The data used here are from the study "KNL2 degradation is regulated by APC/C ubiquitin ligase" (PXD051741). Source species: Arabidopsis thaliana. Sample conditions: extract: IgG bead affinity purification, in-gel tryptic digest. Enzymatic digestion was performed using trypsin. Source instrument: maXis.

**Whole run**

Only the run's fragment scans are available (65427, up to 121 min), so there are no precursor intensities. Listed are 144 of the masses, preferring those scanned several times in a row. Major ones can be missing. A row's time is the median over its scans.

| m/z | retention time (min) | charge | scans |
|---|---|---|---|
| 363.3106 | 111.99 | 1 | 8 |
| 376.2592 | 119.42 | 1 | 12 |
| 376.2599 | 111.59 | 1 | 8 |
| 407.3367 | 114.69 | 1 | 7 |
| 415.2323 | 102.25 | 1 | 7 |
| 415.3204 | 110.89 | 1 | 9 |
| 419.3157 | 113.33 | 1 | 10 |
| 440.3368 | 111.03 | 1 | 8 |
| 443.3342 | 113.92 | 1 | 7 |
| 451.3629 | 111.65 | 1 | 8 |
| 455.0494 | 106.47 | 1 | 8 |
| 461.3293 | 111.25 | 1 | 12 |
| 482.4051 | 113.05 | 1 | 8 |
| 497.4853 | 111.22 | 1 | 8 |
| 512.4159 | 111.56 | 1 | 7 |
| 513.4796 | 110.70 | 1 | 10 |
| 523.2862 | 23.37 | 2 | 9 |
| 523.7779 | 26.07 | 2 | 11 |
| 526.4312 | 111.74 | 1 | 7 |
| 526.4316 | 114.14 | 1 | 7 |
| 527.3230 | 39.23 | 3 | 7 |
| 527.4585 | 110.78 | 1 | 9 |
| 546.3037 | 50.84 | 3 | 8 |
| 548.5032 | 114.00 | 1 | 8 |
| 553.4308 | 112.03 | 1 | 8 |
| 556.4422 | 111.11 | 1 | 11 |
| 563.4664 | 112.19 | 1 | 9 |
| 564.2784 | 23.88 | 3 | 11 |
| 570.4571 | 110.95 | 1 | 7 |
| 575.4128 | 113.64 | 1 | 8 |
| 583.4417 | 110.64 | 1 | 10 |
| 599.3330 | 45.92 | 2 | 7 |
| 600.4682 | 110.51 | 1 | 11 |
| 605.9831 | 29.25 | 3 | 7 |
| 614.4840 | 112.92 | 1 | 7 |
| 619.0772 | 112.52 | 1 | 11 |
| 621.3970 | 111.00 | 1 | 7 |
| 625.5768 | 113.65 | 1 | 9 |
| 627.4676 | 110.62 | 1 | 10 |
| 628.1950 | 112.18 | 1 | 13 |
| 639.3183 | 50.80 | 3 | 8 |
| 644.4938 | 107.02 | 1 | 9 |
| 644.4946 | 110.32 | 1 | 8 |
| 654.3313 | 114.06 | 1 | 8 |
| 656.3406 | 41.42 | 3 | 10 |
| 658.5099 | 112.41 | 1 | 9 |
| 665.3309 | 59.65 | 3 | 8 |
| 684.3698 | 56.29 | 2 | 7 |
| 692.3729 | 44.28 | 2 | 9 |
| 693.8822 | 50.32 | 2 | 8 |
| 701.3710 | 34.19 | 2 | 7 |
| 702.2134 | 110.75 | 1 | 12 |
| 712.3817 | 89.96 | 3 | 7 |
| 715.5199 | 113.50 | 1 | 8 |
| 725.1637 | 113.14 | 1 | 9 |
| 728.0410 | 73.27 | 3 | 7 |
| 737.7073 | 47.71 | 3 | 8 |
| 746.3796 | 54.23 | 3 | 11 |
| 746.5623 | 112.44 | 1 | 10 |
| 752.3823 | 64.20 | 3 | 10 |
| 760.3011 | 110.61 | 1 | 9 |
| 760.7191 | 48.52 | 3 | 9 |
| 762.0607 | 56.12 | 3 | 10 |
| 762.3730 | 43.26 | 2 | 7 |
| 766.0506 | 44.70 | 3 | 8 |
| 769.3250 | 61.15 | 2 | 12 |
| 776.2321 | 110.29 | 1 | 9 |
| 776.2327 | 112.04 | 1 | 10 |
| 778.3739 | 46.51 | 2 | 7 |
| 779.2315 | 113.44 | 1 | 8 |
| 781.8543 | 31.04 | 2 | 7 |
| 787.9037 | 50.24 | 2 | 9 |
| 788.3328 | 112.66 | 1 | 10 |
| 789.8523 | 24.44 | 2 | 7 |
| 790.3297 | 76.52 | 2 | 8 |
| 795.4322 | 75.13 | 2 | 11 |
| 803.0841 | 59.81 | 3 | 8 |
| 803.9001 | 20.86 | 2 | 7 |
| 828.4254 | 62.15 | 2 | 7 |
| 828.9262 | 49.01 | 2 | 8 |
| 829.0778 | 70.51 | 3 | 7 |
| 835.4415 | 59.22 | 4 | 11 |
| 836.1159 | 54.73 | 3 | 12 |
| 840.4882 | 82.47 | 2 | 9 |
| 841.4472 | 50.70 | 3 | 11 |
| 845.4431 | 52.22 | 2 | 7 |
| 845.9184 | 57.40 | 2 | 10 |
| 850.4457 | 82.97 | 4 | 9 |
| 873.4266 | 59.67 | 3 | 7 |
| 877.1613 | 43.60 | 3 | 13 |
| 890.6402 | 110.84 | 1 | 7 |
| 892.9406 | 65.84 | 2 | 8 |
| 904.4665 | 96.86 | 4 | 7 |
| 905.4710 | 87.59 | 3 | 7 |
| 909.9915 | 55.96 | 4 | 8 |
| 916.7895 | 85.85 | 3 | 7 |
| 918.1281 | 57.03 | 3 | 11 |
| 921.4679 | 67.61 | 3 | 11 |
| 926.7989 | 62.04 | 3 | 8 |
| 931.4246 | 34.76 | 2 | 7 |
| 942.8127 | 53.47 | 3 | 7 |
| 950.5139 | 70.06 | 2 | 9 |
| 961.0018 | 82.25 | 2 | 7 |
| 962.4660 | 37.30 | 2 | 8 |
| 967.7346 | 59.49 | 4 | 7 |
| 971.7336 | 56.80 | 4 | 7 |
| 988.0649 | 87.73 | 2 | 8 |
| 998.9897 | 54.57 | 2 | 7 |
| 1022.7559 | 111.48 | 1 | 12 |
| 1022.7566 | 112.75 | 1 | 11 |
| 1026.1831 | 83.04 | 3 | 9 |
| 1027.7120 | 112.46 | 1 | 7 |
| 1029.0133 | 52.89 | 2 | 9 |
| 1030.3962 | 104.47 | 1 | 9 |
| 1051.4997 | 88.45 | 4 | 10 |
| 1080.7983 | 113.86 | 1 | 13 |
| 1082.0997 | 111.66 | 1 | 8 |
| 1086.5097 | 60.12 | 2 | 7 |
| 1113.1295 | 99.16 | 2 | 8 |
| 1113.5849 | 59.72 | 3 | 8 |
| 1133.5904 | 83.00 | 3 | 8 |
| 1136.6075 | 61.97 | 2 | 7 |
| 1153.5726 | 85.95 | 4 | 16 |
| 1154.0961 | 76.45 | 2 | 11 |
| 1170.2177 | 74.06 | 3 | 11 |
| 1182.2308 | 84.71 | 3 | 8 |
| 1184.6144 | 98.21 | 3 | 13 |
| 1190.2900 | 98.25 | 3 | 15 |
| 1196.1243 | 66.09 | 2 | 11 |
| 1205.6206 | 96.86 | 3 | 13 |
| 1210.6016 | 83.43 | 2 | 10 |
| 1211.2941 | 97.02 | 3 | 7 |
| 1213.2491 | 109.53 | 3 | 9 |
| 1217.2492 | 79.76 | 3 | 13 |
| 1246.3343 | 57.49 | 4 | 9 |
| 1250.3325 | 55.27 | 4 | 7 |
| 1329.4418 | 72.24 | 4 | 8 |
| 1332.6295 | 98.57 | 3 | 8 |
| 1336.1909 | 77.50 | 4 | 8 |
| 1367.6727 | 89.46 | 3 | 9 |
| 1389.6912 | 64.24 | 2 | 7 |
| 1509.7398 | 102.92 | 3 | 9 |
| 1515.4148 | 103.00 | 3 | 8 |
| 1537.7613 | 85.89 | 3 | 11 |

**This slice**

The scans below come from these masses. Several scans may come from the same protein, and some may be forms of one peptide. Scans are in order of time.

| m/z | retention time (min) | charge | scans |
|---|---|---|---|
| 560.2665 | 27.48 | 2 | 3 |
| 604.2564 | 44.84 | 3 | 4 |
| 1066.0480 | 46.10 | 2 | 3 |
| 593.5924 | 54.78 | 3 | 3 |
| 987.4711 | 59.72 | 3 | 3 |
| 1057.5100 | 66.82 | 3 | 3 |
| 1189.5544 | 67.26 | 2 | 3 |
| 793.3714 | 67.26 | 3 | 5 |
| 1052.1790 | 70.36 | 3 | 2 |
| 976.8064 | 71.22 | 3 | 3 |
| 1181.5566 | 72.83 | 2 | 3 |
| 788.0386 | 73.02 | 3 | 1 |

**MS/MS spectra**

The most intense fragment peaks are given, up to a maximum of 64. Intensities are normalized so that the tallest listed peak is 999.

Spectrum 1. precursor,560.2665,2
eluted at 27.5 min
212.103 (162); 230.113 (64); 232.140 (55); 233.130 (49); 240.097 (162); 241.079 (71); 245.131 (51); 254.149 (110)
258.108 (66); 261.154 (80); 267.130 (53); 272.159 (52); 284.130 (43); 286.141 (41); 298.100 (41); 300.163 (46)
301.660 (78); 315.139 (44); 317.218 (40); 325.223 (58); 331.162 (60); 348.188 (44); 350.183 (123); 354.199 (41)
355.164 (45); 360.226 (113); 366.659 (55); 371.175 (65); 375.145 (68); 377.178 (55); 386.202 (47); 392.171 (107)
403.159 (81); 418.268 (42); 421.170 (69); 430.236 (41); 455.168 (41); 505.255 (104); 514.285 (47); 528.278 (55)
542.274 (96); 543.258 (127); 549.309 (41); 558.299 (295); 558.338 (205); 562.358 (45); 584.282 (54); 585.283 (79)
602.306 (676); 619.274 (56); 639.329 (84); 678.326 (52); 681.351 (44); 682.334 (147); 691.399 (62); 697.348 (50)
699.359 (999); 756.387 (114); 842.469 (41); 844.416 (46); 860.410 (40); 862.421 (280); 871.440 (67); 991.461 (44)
Ion assignments:
* 232.140 = y2
* 392.171 = y3
* 505.255 = y4
* 602.306 = y5
* 301.660 = y5^2+
* 699.359 = y6
* 350.183 = y6^2+
* 862.421 = y7
* 991.461 = y8
* 258.108 = b2
* 421.170 = b3
* 375.145 = y3-NH3
* 585.283 = y5-NH3
* 682.334 = y6-NH3
* 240.097 = b2-H2O
* 241.079 = b2-NH3
* 403.159 = b3-H2O
* 230.113 = a2
* 371.175 = int PLC(+57.02)
Best match: QEYPPLC(+57.02)GR, probability 0.99
Source protein: Spliceosome-associated protein 130 A (SAP130A, P0DKL4)

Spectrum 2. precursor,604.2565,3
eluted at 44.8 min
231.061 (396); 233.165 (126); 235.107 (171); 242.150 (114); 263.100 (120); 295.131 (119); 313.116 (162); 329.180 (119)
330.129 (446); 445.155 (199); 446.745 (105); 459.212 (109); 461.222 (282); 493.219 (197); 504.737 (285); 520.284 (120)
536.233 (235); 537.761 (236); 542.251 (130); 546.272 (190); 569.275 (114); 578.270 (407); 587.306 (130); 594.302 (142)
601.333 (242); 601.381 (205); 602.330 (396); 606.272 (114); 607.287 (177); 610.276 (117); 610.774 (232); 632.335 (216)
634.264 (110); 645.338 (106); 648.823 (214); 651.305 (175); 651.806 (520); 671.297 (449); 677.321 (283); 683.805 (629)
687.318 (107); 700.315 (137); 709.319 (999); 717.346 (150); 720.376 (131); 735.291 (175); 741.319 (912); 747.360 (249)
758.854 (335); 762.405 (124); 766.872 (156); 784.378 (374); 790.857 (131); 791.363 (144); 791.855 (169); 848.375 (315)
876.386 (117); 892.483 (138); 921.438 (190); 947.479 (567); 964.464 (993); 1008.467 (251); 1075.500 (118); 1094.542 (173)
Ion assignments:
* 459.212 = y3
* 735.291 = y5
* 848.375 = y6
* 493.219 = y7^2+
* 610.276 = y9^2+
* 683.805 = y10^2+
* 741.319 = y11^2+
* 790.857 = y12^2+
* 231.061 = b2
* 330.129 = b3
* 445.155 = b4
* 542.251 = y4-CH4SO
* 671.297 = y5-CH4SO
* 784.378 = y6-CH4SO
* 921.438 = y7-CH4SO
* 461.222 = y7-CH4SO^2+
* 1008.467 = y8-CH4SO
* 578.270 = y9-CH4SO^2+
* 651.806 = y10-CH4SO^2+
* 709.319 = y11-CH4SO^2+
* 758.854 = y12-CH4SO^2+
* 791.363 = y12^2+ M+1
Best match: DDVDFFSHLEM(+15.99)HM(+15.99)R, probability 0.99
Source protein: Spliceosome-associated protein 130 A (SAP130A, P0DKL4)

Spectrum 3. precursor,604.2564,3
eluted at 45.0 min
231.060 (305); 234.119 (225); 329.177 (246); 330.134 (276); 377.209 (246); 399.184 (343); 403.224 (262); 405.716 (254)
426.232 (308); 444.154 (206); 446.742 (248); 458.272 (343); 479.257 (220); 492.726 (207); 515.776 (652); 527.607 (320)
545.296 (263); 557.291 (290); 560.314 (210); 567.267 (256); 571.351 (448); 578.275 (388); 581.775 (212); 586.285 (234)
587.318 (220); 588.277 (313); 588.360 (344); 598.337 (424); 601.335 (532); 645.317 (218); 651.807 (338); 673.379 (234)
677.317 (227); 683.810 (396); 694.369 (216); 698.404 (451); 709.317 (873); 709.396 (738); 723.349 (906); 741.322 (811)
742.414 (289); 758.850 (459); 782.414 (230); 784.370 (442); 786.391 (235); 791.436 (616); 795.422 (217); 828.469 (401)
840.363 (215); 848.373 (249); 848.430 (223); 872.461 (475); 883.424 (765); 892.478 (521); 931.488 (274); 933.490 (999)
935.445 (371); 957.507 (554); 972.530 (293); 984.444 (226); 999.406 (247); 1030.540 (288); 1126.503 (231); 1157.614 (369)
Same precursor as scan 2 and at about the same time. Recurring here: scan 2's b2, b3, y6, y10^2+ and y11^2+.
Ion assignments:
* 848.373 = y6
* 683.810 = y10^2+
* 741.322 = y11^2+
* 231.060 = b2
* 330.134 = b3
* 651.807 = y10-CH4SO^2+
Best match: DDVDFFSHLEM(+15.99)HM(+15.99)R, probability 0.90
Source protein: Spliceosome-associated protein 130 A (SAP130A, P0DKL4)

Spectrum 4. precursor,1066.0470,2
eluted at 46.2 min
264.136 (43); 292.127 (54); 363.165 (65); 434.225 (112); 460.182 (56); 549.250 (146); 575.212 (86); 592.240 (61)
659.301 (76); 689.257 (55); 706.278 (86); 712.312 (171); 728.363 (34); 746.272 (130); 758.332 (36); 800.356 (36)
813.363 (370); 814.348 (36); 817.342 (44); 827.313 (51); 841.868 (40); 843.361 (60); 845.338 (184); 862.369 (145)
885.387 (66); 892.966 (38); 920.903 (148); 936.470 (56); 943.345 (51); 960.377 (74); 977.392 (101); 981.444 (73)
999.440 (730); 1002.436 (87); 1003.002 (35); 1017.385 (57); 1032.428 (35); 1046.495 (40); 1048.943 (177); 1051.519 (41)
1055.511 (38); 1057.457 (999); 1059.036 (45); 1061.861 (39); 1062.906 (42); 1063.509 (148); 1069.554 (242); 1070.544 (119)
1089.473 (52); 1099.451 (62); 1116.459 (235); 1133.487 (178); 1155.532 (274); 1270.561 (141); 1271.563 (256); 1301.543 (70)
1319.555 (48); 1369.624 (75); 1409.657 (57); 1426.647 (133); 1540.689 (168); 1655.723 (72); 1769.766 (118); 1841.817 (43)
Ion assignments: no assignments
Best match: not identified
Seems to contain ions of: QYANDNGVDGVWTYDDATK (2+), giving b2 292.127, b3 363.165, y4 434.225, y5 549.250, b5 592.240, b6 706.278, y6 712.312, y7 813.363, b8 862.369, b9 977.392, y8 999.440, b11 1133.487, y10 1155.532, y11 1270.561, y12 1369.624, y13 1426.647, y14 1540.689, y15 1655.723, y16 1769.766

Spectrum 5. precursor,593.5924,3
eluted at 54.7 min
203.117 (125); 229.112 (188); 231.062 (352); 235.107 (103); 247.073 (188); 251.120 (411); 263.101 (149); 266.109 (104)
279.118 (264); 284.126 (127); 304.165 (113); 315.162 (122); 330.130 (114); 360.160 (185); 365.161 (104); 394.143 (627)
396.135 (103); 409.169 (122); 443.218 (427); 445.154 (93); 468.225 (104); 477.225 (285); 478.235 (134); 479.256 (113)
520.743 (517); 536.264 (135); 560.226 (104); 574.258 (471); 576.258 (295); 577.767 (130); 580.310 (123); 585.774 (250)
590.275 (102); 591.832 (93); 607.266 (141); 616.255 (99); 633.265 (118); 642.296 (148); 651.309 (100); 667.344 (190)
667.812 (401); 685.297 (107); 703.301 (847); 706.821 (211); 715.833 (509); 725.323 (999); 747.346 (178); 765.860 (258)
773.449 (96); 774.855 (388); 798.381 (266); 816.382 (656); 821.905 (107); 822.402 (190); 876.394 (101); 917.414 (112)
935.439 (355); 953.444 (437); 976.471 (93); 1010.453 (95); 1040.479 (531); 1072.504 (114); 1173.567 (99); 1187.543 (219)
Relative to scan 3, this peptide measures about 31.99 Da lighter. Shared peaks include that scan's b2 and b3. Shifted by that mass, divided by the ion's charge: that scan's y6 to 816.382, y10^2+ to 667.812, y11^2+ to 725.323.
Ion assignments:
* 443.218 = y3
* 574.258 = y4
* 703.301 = y5
* 816.382 = y6
* 953.444 = y7
* 477.225 = y7^2+
* 1040.479 = y8
* 520.743 = y8^2+
* 1187.543 = y9
* 667.812 = y10^2+
* 725.323 = y11^2+
* 774.855 = y12^2+
* 231.062 = b2
* 330.130 = b3
* 445.154 = b4
* 279.118 = y4-NH3^2+
* 685.297 = y5-H2O
* 798.381 = y6-H2O
* 935.439 = y7-H2O
* 468.225 = y7-H2O^2+
* 765.860 = y12-H2O^2+
* 235.107 = int FS
* 263.101 = int DF
Best match: DDVDFFSHLEMHMR, probability 0.99
Source protein: Spliceosome-associated protein 130 A (SAP130A, P0DKL4)

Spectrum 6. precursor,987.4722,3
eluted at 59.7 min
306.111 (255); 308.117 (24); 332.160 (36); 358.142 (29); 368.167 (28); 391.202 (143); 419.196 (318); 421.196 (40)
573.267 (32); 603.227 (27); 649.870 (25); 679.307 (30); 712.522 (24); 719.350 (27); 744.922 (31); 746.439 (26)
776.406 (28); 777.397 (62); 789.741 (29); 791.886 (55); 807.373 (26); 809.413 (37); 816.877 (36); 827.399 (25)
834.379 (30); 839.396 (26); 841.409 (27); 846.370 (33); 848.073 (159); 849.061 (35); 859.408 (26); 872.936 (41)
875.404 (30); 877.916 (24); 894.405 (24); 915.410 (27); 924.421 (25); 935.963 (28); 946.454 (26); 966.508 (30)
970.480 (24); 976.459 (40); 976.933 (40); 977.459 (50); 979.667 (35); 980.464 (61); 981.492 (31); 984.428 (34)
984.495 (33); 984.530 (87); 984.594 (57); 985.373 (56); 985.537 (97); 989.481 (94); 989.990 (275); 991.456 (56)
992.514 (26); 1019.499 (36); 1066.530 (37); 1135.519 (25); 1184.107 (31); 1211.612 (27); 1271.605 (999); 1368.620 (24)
Ion assignments:
* 1271.605 = y25^2+
* 306.111 = b3
* 419.196 = b4
* 573.267 = b6
* 846.370 = b9
* 391.202 = a4
Best match: ASM(+15.99)IPGGSESIMYGTVM(+15.99)GSIGALHAFTSR, probability 0.35 or ASM(+15.99)IPGGSESIM(+15.99)YGTVMGSIGALHAFTSR, probability 0.20
These differ only in where the modification sits.
Source protein: Spliceosome-associated protein 130 A (SAP130A, P0DKL4), if the peptide is right

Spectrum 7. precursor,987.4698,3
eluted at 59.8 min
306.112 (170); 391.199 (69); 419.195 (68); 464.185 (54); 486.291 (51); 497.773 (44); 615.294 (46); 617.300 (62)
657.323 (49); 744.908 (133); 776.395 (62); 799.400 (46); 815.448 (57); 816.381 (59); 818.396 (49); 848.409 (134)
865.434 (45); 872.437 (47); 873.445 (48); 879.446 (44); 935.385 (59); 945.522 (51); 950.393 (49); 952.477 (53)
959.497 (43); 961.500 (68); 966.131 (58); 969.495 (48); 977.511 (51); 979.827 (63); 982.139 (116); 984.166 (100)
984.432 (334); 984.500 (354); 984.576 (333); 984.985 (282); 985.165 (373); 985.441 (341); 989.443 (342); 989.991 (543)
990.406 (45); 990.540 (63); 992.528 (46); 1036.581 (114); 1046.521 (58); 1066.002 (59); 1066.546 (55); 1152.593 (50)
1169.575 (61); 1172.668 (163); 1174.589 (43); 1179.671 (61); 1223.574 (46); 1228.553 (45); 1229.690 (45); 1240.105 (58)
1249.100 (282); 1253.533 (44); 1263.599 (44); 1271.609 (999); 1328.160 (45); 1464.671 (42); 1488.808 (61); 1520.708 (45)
Ion assignments:
* 959.497 = y9
* 1271.609 = y25^2+
* 1328.160 = y26^2+
* 306.112 = b3
* 419.195 = b4
* 391.199 = a4
* 966.131 = precursor-CH4SO^3+
Best match: ASM(+15.99)IPGGSESIMYGTVM(+15.99)GSIGALHAFTSR, probability 0.40 or ASM(+15.99)IPGGSESIM(+15.99)YGTVMGSIGALHAFTSR, probability 0.20
These differ only in where the modification sits.
Source protein: Spliceosome-associated protein 130 A (SAP130A, P0DKL4), if the peptide is right

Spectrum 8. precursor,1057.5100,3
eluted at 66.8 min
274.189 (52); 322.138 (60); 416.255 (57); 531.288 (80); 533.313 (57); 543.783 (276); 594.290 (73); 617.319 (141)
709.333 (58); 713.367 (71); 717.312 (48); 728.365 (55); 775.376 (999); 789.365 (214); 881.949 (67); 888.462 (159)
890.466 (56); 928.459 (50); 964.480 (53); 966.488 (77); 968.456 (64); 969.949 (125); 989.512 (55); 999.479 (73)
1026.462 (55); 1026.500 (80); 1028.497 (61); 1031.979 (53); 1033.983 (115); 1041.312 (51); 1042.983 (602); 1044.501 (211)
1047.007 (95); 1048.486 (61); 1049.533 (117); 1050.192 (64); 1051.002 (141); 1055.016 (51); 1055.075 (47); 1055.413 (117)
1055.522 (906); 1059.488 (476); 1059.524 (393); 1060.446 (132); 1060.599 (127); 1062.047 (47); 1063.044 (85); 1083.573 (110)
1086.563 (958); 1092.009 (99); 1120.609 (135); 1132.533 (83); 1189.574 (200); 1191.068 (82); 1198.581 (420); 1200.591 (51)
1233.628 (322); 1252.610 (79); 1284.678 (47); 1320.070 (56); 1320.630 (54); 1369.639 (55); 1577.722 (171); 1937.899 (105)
Ion assignments:
* 416.255 = y3
* 531.288 = y4
* 775.376 = y6
* 888.462 = y7
* 989.512 = y8
* 1086.563 = y9
* 543.783 = y9^2+
* 1233.628 = y10
* 617.319 = y10^2+
* 968.456 = y16^2+
* 1189.574 = y20^2+
* 1028.497 = y26^3+
* 322.138 = b3
* 1120.609 = b10
* 1937.899 = b17
* 1042.983 = b18^2+
* 1198.581 = b21^2+
* 1320.630 = b23^2+
* 1033.983 = b18-H2O^2+
* 1369.639 = b24-NH3^2+
Best match: SAYFPVKDVIDGDLC(+57.02)EQFPTLPM(+15.99)DLQR, probability 0.90
Source protein: Spliceosome-associated protein 130 A (SAP130A, P0DKL4)

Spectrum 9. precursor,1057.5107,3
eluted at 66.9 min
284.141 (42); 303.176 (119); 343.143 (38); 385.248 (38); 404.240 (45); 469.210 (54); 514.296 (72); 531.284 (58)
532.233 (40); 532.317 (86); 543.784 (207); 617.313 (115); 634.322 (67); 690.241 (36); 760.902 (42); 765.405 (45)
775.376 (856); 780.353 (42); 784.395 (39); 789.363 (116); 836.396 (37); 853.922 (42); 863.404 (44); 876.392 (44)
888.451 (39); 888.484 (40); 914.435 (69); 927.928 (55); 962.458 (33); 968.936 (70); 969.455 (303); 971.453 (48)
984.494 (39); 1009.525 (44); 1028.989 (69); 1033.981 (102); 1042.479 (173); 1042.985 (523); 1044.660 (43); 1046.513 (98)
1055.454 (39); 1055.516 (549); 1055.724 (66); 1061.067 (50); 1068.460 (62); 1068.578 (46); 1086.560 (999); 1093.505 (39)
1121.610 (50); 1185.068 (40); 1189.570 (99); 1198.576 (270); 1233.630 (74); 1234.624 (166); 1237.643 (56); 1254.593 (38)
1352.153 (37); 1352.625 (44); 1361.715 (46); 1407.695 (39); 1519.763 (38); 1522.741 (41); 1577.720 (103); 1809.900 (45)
The same precursor as scan 8 and at about the same time. The peaks in common include scan 8's y4, y6, y7, y9, y9^2+, y10, y10^2+ and y20^2+.
Ion assignments:
* 303.176 = y2
* 531.284 = y4
* 775.376 = y6
* 888.451 = y7
* 1086.560 = y9
* 543.784 = y9^2+
* 1233.630 = y10
* 617.313 = y10^2+
* 1361.715 = y11
* 1189.570 = y20^2+
* 469.210 = b4
* 1407.695 = b13
* 969.455 = b17^2+
* 1042.985 = b18^2+
* 1198.576 = b21^2+
* 1033.981 = b18-H2O^2+
Best match: SAYFPVKDVIDGDLC(+57.02)EQFPTLPM(+15.99)DLQR, probability 0.90
Source protein: Spliceosome-associated protein 130 A (SAP130A, P0DKL4)

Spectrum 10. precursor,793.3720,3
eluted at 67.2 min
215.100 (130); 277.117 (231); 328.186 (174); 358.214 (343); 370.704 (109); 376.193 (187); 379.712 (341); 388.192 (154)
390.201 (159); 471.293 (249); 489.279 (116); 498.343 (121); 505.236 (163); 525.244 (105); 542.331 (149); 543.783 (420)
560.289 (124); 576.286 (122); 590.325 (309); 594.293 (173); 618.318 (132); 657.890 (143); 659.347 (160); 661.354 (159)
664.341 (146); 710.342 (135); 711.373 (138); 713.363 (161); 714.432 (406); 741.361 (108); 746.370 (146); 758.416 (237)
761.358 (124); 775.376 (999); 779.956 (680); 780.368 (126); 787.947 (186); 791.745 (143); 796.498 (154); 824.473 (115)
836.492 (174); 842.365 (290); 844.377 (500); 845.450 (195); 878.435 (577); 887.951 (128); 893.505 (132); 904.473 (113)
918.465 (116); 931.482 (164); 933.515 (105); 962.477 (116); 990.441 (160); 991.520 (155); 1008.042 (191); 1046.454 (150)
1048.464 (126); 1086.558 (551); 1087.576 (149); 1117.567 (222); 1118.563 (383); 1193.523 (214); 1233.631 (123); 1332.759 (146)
Relative to scan 8, this peptide measures about 792.41 Da lighter. Recurring here: that scan's y6, y9, y9^2+ and y10.
Ion assignments:
* 775.376 = y6
* 388.192 = y6^2+
* 1086.558 = y9
* 543.783 = y9^2+
* 1233.631 = y10
* 215.100 = b2
* 328.186 = b3
* 711.373 = y6-CH4SO
Best match: DVIDGDLC(+57.02)EQFPTLPM(+15.99)DLQR, probability 0.90
Source protein: Spliceosome-associated protein 130 A (SAP130A, P0DKL4)
Likely co-fragmented peptide: EFIFGFPPC(+57.02)WER (2+), giving b2 277.117, b3 390.201, b5 594.293, b6 741.361, y6 844.377, y8 1048.464

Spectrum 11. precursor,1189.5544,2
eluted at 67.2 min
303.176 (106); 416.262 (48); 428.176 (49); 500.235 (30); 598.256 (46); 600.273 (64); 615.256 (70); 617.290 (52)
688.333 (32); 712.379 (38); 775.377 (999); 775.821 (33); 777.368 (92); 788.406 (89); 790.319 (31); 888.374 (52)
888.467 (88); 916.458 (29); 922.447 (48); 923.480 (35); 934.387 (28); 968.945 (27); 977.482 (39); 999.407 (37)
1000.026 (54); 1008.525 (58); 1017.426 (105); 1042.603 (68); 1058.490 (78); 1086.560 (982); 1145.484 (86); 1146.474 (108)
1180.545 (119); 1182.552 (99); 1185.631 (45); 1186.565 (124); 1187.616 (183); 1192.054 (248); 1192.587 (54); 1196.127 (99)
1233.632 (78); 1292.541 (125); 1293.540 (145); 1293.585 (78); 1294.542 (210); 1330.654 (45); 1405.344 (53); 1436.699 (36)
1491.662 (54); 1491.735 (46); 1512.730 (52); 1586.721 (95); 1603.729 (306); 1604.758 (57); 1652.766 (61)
The same neutral mass as scan 10, in a different charge state and at about the same time. The peaks in common include scan 10's y6, y9 and y10.
Ion assignments:
* 303.176 = y2
* 416.262 = y3
* 775.377 = y6
* 888.467 = y7
* 1086.560 = y9
* 1233.632 = y10
* 500.235 = b5
* 615.256 = b6
* 888.374 = b8
* 1017.426 = b9
* 1145.484 = b10
* 1292.541 = b11
* 1603.729 = b14
* 999.407 = b9-H2O
* 1586.721 = b14-NH3
* 1180.545 = precursor-H2O^2+
* 1293.540 = b11 M+1
* 1294.542 = b11 M+2
Best match: DVIDGDLC(+57.02)EQFPTLPM(+15.99)DLQR, probability 0.99
Source protein: Spliceosome-associated protein 130 A (SAP130A, P0DKL4)

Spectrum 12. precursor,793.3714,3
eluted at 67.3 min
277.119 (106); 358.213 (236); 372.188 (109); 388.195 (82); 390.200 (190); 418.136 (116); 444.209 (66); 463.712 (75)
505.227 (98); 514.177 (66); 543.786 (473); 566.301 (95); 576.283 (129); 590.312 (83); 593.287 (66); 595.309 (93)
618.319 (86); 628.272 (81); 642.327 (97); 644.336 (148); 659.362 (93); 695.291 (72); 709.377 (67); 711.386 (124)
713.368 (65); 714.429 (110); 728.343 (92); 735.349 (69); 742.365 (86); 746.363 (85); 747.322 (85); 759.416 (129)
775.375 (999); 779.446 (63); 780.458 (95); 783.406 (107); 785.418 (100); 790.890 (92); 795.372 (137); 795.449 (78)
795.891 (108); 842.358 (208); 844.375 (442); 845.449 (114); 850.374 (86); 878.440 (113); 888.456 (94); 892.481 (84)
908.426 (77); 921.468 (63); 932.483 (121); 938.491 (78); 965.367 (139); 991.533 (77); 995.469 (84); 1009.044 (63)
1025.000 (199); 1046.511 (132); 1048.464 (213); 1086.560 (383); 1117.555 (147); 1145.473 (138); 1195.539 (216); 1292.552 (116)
The same precursor as scan 10 and at about the same time. Shared peaks include that scan's y6, y6^2+, y9 and y9^2+.
Ion assignments:
* 775.375 = y6
* 388.195 = y6^2+
* 888.456 = y7
* 1086.560 = y9
* 543.786 = y9^2+
* 728.343 = b7
* 1145.473 = b10
* 1292.552 = b11
* 418.136 = int C(+57.02)EQ
Best match: DVIDGDLC(+57.02)EQFPTLPM(+15.99)DLQR, probability 0.90
Source protein: Spliceosome-associated protein 130 A (SAP130A, P0DKL4)
Likely co-fragmented peptide: EFIFGFPPC(+57.02)WER (2+), giving b2 277.119, b3 390.200, y5 747.322, y6 844.375, y8 1048.464, y9 1195.539

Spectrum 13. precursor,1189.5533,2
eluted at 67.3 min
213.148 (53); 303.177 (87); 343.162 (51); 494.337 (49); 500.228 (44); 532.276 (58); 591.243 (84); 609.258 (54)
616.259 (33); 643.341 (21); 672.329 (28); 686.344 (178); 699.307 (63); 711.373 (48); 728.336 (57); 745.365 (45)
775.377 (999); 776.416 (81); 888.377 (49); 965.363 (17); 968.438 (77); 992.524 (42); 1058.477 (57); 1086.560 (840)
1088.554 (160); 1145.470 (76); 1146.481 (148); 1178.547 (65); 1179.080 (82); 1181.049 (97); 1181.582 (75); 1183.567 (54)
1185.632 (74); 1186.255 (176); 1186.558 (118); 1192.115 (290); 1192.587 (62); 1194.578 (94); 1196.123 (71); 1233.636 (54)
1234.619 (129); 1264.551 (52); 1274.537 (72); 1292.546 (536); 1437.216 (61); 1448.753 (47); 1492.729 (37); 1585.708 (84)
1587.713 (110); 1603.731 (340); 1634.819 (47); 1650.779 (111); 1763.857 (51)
The same neutral mass as scan 12, at another charge and at about the same time. Recurring here: that scan's b7, b10, b11, y6 and y9.
Ion assignments:
* 303.177 = y2
* 775.377 = y6
* 1086.560 = y9
* 1233.636 = y10
* 1650.779 = y13
* 1763.857 = y14
* 968.438 = y16^2+
* 500.228 = b5
* 728.336 = b7
* 888.377 = b8
* 1145.470 = b10
* 1292.546 = b11
* 1603.731 = b14
* 1274.537 = b11-H2O
* 1585.708 = b14-H2O
* 1264.551 = a11
* 1181.049 = precursor-NH3^2+
Best match: DVIDGDLC(+57.02)EQFPTLPM(+15.99)DLQR, probability 0.90
Source protein: Spliceosome-associated protein 130 A (SAP130A, P0DKL4)

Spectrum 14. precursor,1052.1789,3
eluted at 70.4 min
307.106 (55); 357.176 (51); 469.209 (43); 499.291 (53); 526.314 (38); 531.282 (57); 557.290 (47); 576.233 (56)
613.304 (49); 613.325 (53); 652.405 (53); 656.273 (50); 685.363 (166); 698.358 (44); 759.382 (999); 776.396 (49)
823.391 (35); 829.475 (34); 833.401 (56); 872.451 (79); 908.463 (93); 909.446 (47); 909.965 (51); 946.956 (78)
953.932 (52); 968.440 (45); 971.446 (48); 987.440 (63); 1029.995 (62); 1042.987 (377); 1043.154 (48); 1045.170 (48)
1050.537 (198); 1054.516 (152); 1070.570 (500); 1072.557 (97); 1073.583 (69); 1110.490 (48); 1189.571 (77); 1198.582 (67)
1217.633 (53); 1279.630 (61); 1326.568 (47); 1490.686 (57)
Against scan 8, the neutral mass is about 15.99 Da lighter. Shared peaks include that scan's b18^2+, b21^2+ and y4. Moved by the same mass: scan 8's y6 to 759.382, y7 to 872.451, y9 to 1070.570, y10 to 1217.633.
Ion assignments:
* 531.282 = y4
* 759.382 = y6
* 872.451 = y7
* 1070.570 = y9
* 1217.633 = y10
* 469.209 = b4
* 908.463 = b8
* 1042.987 = b18^2+
* 1198.582 = b21^2+
* 1490.686 = b26^2+
* 776.396 = b7-NH3
* 1189.571 = b21-H2O^2+
* 357.176 = int DLQ
* 652.405 = int PVKDVI
Best match: SAYFPVKDVIDGDLC(+57.02)EQFPTLPMDLQR, probability 0.90
Source protein: Spliceosome-associated protein 130 A (SAP130A, P0DKL4)

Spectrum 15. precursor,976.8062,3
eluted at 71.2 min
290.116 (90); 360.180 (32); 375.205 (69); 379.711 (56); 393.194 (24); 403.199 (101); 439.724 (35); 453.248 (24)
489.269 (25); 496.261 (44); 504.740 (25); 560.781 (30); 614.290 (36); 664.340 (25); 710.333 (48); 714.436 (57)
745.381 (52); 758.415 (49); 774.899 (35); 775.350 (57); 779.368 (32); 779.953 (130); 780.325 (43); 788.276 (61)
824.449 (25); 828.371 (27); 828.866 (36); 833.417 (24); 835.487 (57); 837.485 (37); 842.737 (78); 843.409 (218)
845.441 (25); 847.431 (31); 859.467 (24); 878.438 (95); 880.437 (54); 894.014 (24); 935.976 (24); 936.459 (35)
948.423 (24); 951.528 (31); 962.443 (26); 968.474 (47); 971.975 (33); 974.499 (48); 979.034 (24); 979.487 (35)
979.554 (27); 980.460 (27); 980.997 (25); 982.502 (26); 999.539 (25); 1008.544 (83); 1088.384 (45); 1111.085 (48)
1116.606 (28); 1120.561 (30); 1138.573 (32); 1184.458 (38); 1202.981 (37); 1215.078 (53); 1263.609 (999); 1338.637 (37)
Ion assignments:
* 1215.078 = y24^2+
* 1263.609 = y25^2+
* 880.437 = y26^3+
* 290.116 = b3
* 403.199 = b4
* 614.290 = b7
* 375.205 = a4
Best match: ASMIPGGSESIMYGTVMGSIGALHAFTSR, probability 0.60
Source protein: Spliceosome-associated protein 130 A (SAP130A, P0DKL4), if the peptide is right

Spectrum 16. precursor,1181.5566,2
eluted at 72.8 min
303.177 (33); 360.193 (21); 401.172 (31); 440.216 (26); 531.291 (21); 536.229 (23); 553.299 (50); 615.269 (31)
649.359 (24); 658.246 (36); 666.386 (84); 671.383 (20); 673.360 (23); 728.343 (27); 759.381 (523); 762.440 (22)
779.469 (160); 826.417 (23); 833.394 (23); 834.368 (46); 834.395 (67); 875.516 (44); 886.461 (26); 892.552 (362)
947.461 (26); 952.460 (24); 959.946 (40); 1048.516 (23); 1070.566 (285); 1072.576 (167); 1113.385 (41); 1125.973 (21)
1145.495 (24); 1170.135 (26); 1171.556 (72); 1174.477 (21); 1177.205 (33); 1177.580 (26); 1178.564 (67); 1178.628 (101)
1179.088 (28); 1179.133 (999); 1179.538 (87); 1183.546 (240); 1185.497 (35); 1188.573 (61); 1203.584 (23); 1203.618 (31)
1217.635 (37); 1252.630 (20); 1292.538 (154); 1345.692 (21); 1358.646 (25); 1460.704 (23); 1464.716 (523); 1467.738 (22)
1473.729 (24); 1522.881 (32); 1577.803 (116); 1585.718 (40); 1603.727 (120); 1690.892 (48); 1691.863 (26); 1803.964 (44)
Against scan 13, this peptide measures about 15.99 Da lighter. Shared peaks include scan 13's b7, b10, b11, b14 and y2. Shifted by that mass: scan 13's y6 to 759.381, y9 to 1070.566, y10 to 1217.635.
Ion assignments:
* 303.177 = y2
* 531.291 = y4
* 759.381 = y6
* 1070.566 = y9
* 1217.635 = y10
* 1345.692 = y11
* 673.360 = y11^2+
* 615.269 = b6
* 728.343 = b7
* 1145.495 = b10
* 1292.538 = b11
* 1603.727 = b14
* 1585.718 = b14-H2O
Best match: DVIDGDLC(+57.02)EQFPTLPMDLQR, probability 0.90
Source protein: Spliceosome-associated protein 130 A (SAP130A, P0DKL4)

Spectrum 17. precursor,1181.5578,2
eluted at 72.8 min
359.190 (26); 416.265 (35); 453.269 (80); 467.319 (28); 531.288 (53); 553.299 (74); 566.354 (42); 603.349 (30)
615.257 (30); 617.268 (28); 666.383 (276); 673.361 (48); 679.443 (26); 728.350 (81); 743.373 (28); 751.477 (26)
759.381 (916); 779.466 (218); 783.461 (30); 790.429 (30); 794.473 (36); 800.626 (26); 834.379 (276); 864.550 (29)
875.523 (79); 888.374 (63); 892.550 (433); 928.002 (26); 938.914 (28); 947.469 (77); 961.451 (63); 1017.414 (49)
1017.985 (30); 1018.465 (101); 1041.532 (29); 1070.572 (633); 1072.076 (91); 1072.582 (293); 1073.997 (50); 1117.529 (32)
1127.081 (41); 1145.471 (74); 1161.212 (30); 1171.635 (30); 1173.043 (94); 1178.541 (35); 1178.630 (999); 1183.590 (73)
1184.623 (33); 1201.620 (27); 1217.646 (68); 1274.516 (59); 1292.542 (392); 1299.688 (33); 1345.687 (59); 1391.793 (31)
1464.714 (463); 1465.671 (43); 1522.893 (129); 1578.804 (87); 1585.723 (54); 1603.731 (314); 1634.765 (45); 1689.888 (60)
Same precursor as scan 16 and at about the same time. The peaks in common include that scan's b11, b14, y4, y6, y9, y10, y11 and y11^2+.
Ion assignments:
* 416.265 = y3
* 531.288 = y4
* 759.381 = y6
* 1070.572 = y9
* 1217.646 = y10
* 1345.687 = y11
* 673.361 = y11^2+
* 1634.765 = y13
* 1017.985 = y17^2+
* 615.257 = b6
* 728.350 = b7
* 888.374 = b8
* 1017.414 = b9
* 1145.471 = b10
* 1292.542 = b11
* 1603.731 = b14
* 1274.516 = b11-H2O
* 1585.723 = b14-H2O
* 1173.043 = precursor-NH3^2+
Best match: DVIDGDLC(+57.02)EQFPTLPMDLQR, probability 0.99
Source protein: Spliceosome-associated protein 130 A (SAP130A, P0DKL4)

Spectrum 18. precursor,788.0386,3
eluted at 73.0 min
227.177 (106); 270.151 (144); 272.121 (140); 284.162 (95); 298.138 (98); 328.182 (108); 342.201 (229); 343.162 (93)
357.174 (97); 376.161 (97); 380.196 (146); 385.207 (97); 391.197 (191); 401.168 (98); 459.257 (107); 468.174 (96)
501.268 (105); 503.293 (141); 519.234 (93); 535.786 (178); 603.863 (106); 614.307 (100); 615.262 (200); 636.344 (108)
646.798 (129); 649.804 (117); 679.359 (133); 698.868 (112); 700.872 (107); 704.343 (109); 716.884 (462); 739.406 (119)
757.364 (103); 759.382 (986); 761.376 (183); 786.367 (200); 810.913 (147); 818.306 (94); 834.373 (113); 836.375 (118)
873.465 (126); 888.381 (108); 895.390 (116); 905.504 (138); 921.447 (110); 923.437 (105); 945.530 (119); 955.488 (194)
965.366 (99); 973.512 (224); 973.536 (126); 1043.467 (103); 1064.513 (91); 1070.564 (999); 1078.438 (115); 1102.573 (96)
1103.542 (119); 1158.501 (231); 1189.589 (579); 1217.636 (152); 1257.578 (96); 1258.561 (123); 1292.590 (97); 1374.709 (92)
The same neutral mass as scan 16, at another charge and at about the same time. The peaks in common include scan 16's b6, y6, y9 and y10.
Ion assignments:
* 759.382 = y6
* 380.196 = y6^2+
* 973.512 = y8
* 1070.564 = y9
* 535.786 = y9^2+
* 1217.636 = y10
* 328.182 = b3
* 615.262 = b6
* 888.381 = b8
* 923.437 = y15-NH3^2+
* 357.174 = int DLQ
* 385.207 = int VIDG
* 401.168 = int IDGD
* 459.257 = int FPTL
Best match: DVIDGDLC(+57.02)EQFPTLPMDLQR, probability 0.90
Source protein: Spliceosome-associated protein 130 A (SAP130A, P0DKL4)

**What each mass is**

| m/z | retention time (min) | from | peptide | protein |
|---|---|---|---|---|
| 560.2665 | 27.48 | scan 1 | QEYPPLC(+57.02)GR | SAP130A |
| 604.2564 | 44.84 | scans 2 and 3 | DDVDFFSHLEM(+15.99)HM(+15.99)R | SAP130A |
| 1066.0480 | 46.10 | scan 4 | no label | - |
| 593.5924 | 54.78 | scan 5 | DDVDFFSHLEMHMR | SAP130A |
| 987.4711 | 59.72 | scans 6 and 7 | ASM(+15.99)IPGGSESIMYGTVM(+15.99)GSIGALHAFTSR (only a guess) | SAP130A, if the peptide is right |
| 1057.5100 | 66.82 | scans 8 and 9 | SAYFPVKDVIDGDLC(+57.02)EQFPTLPM(+15.99)DLQR | SAP130A |
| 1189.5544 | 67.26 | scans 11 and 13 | DVIDGDLC(+57.02)EQFPTLPM(+15.99)DLQR | SAP130A |
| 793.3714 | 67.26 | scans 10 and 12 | DVIDGDLC(+57.02)EQFPTLPM(+15.99)DLQR | SAP130A |
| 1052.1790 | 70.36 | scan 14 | SAYFPVKDVIDGDLC(+57.02)EQFPTLPMDLQR | SAP130A |
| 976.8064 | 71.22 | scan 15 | ASMIPGGSESIMYGTVMGSIGALHAFTSR (uncertain) | SAP130A, if the peptide is right |
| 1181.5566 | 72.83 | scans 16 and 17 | DVIDGDLC(+57.02)EQFPTLPMDLQR | SAP130A |
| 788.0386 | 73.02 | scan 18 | DVIDGDLC(+57.02)EQFPTLPMDLQR | SAP130A |

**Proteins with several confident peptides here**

- Scans 1, 2, 3, 5, 8, 9, 10, 11, 12, 13, 14, 16, 17 and 18: 4 peptides of Spliceosome-associated protein 130 A (SAP130A, P0DKL4). These scans cover residues 1134-1156 and 1163-1189 of its 1214 residues. Scans 6, 7 and 15 may belong here too.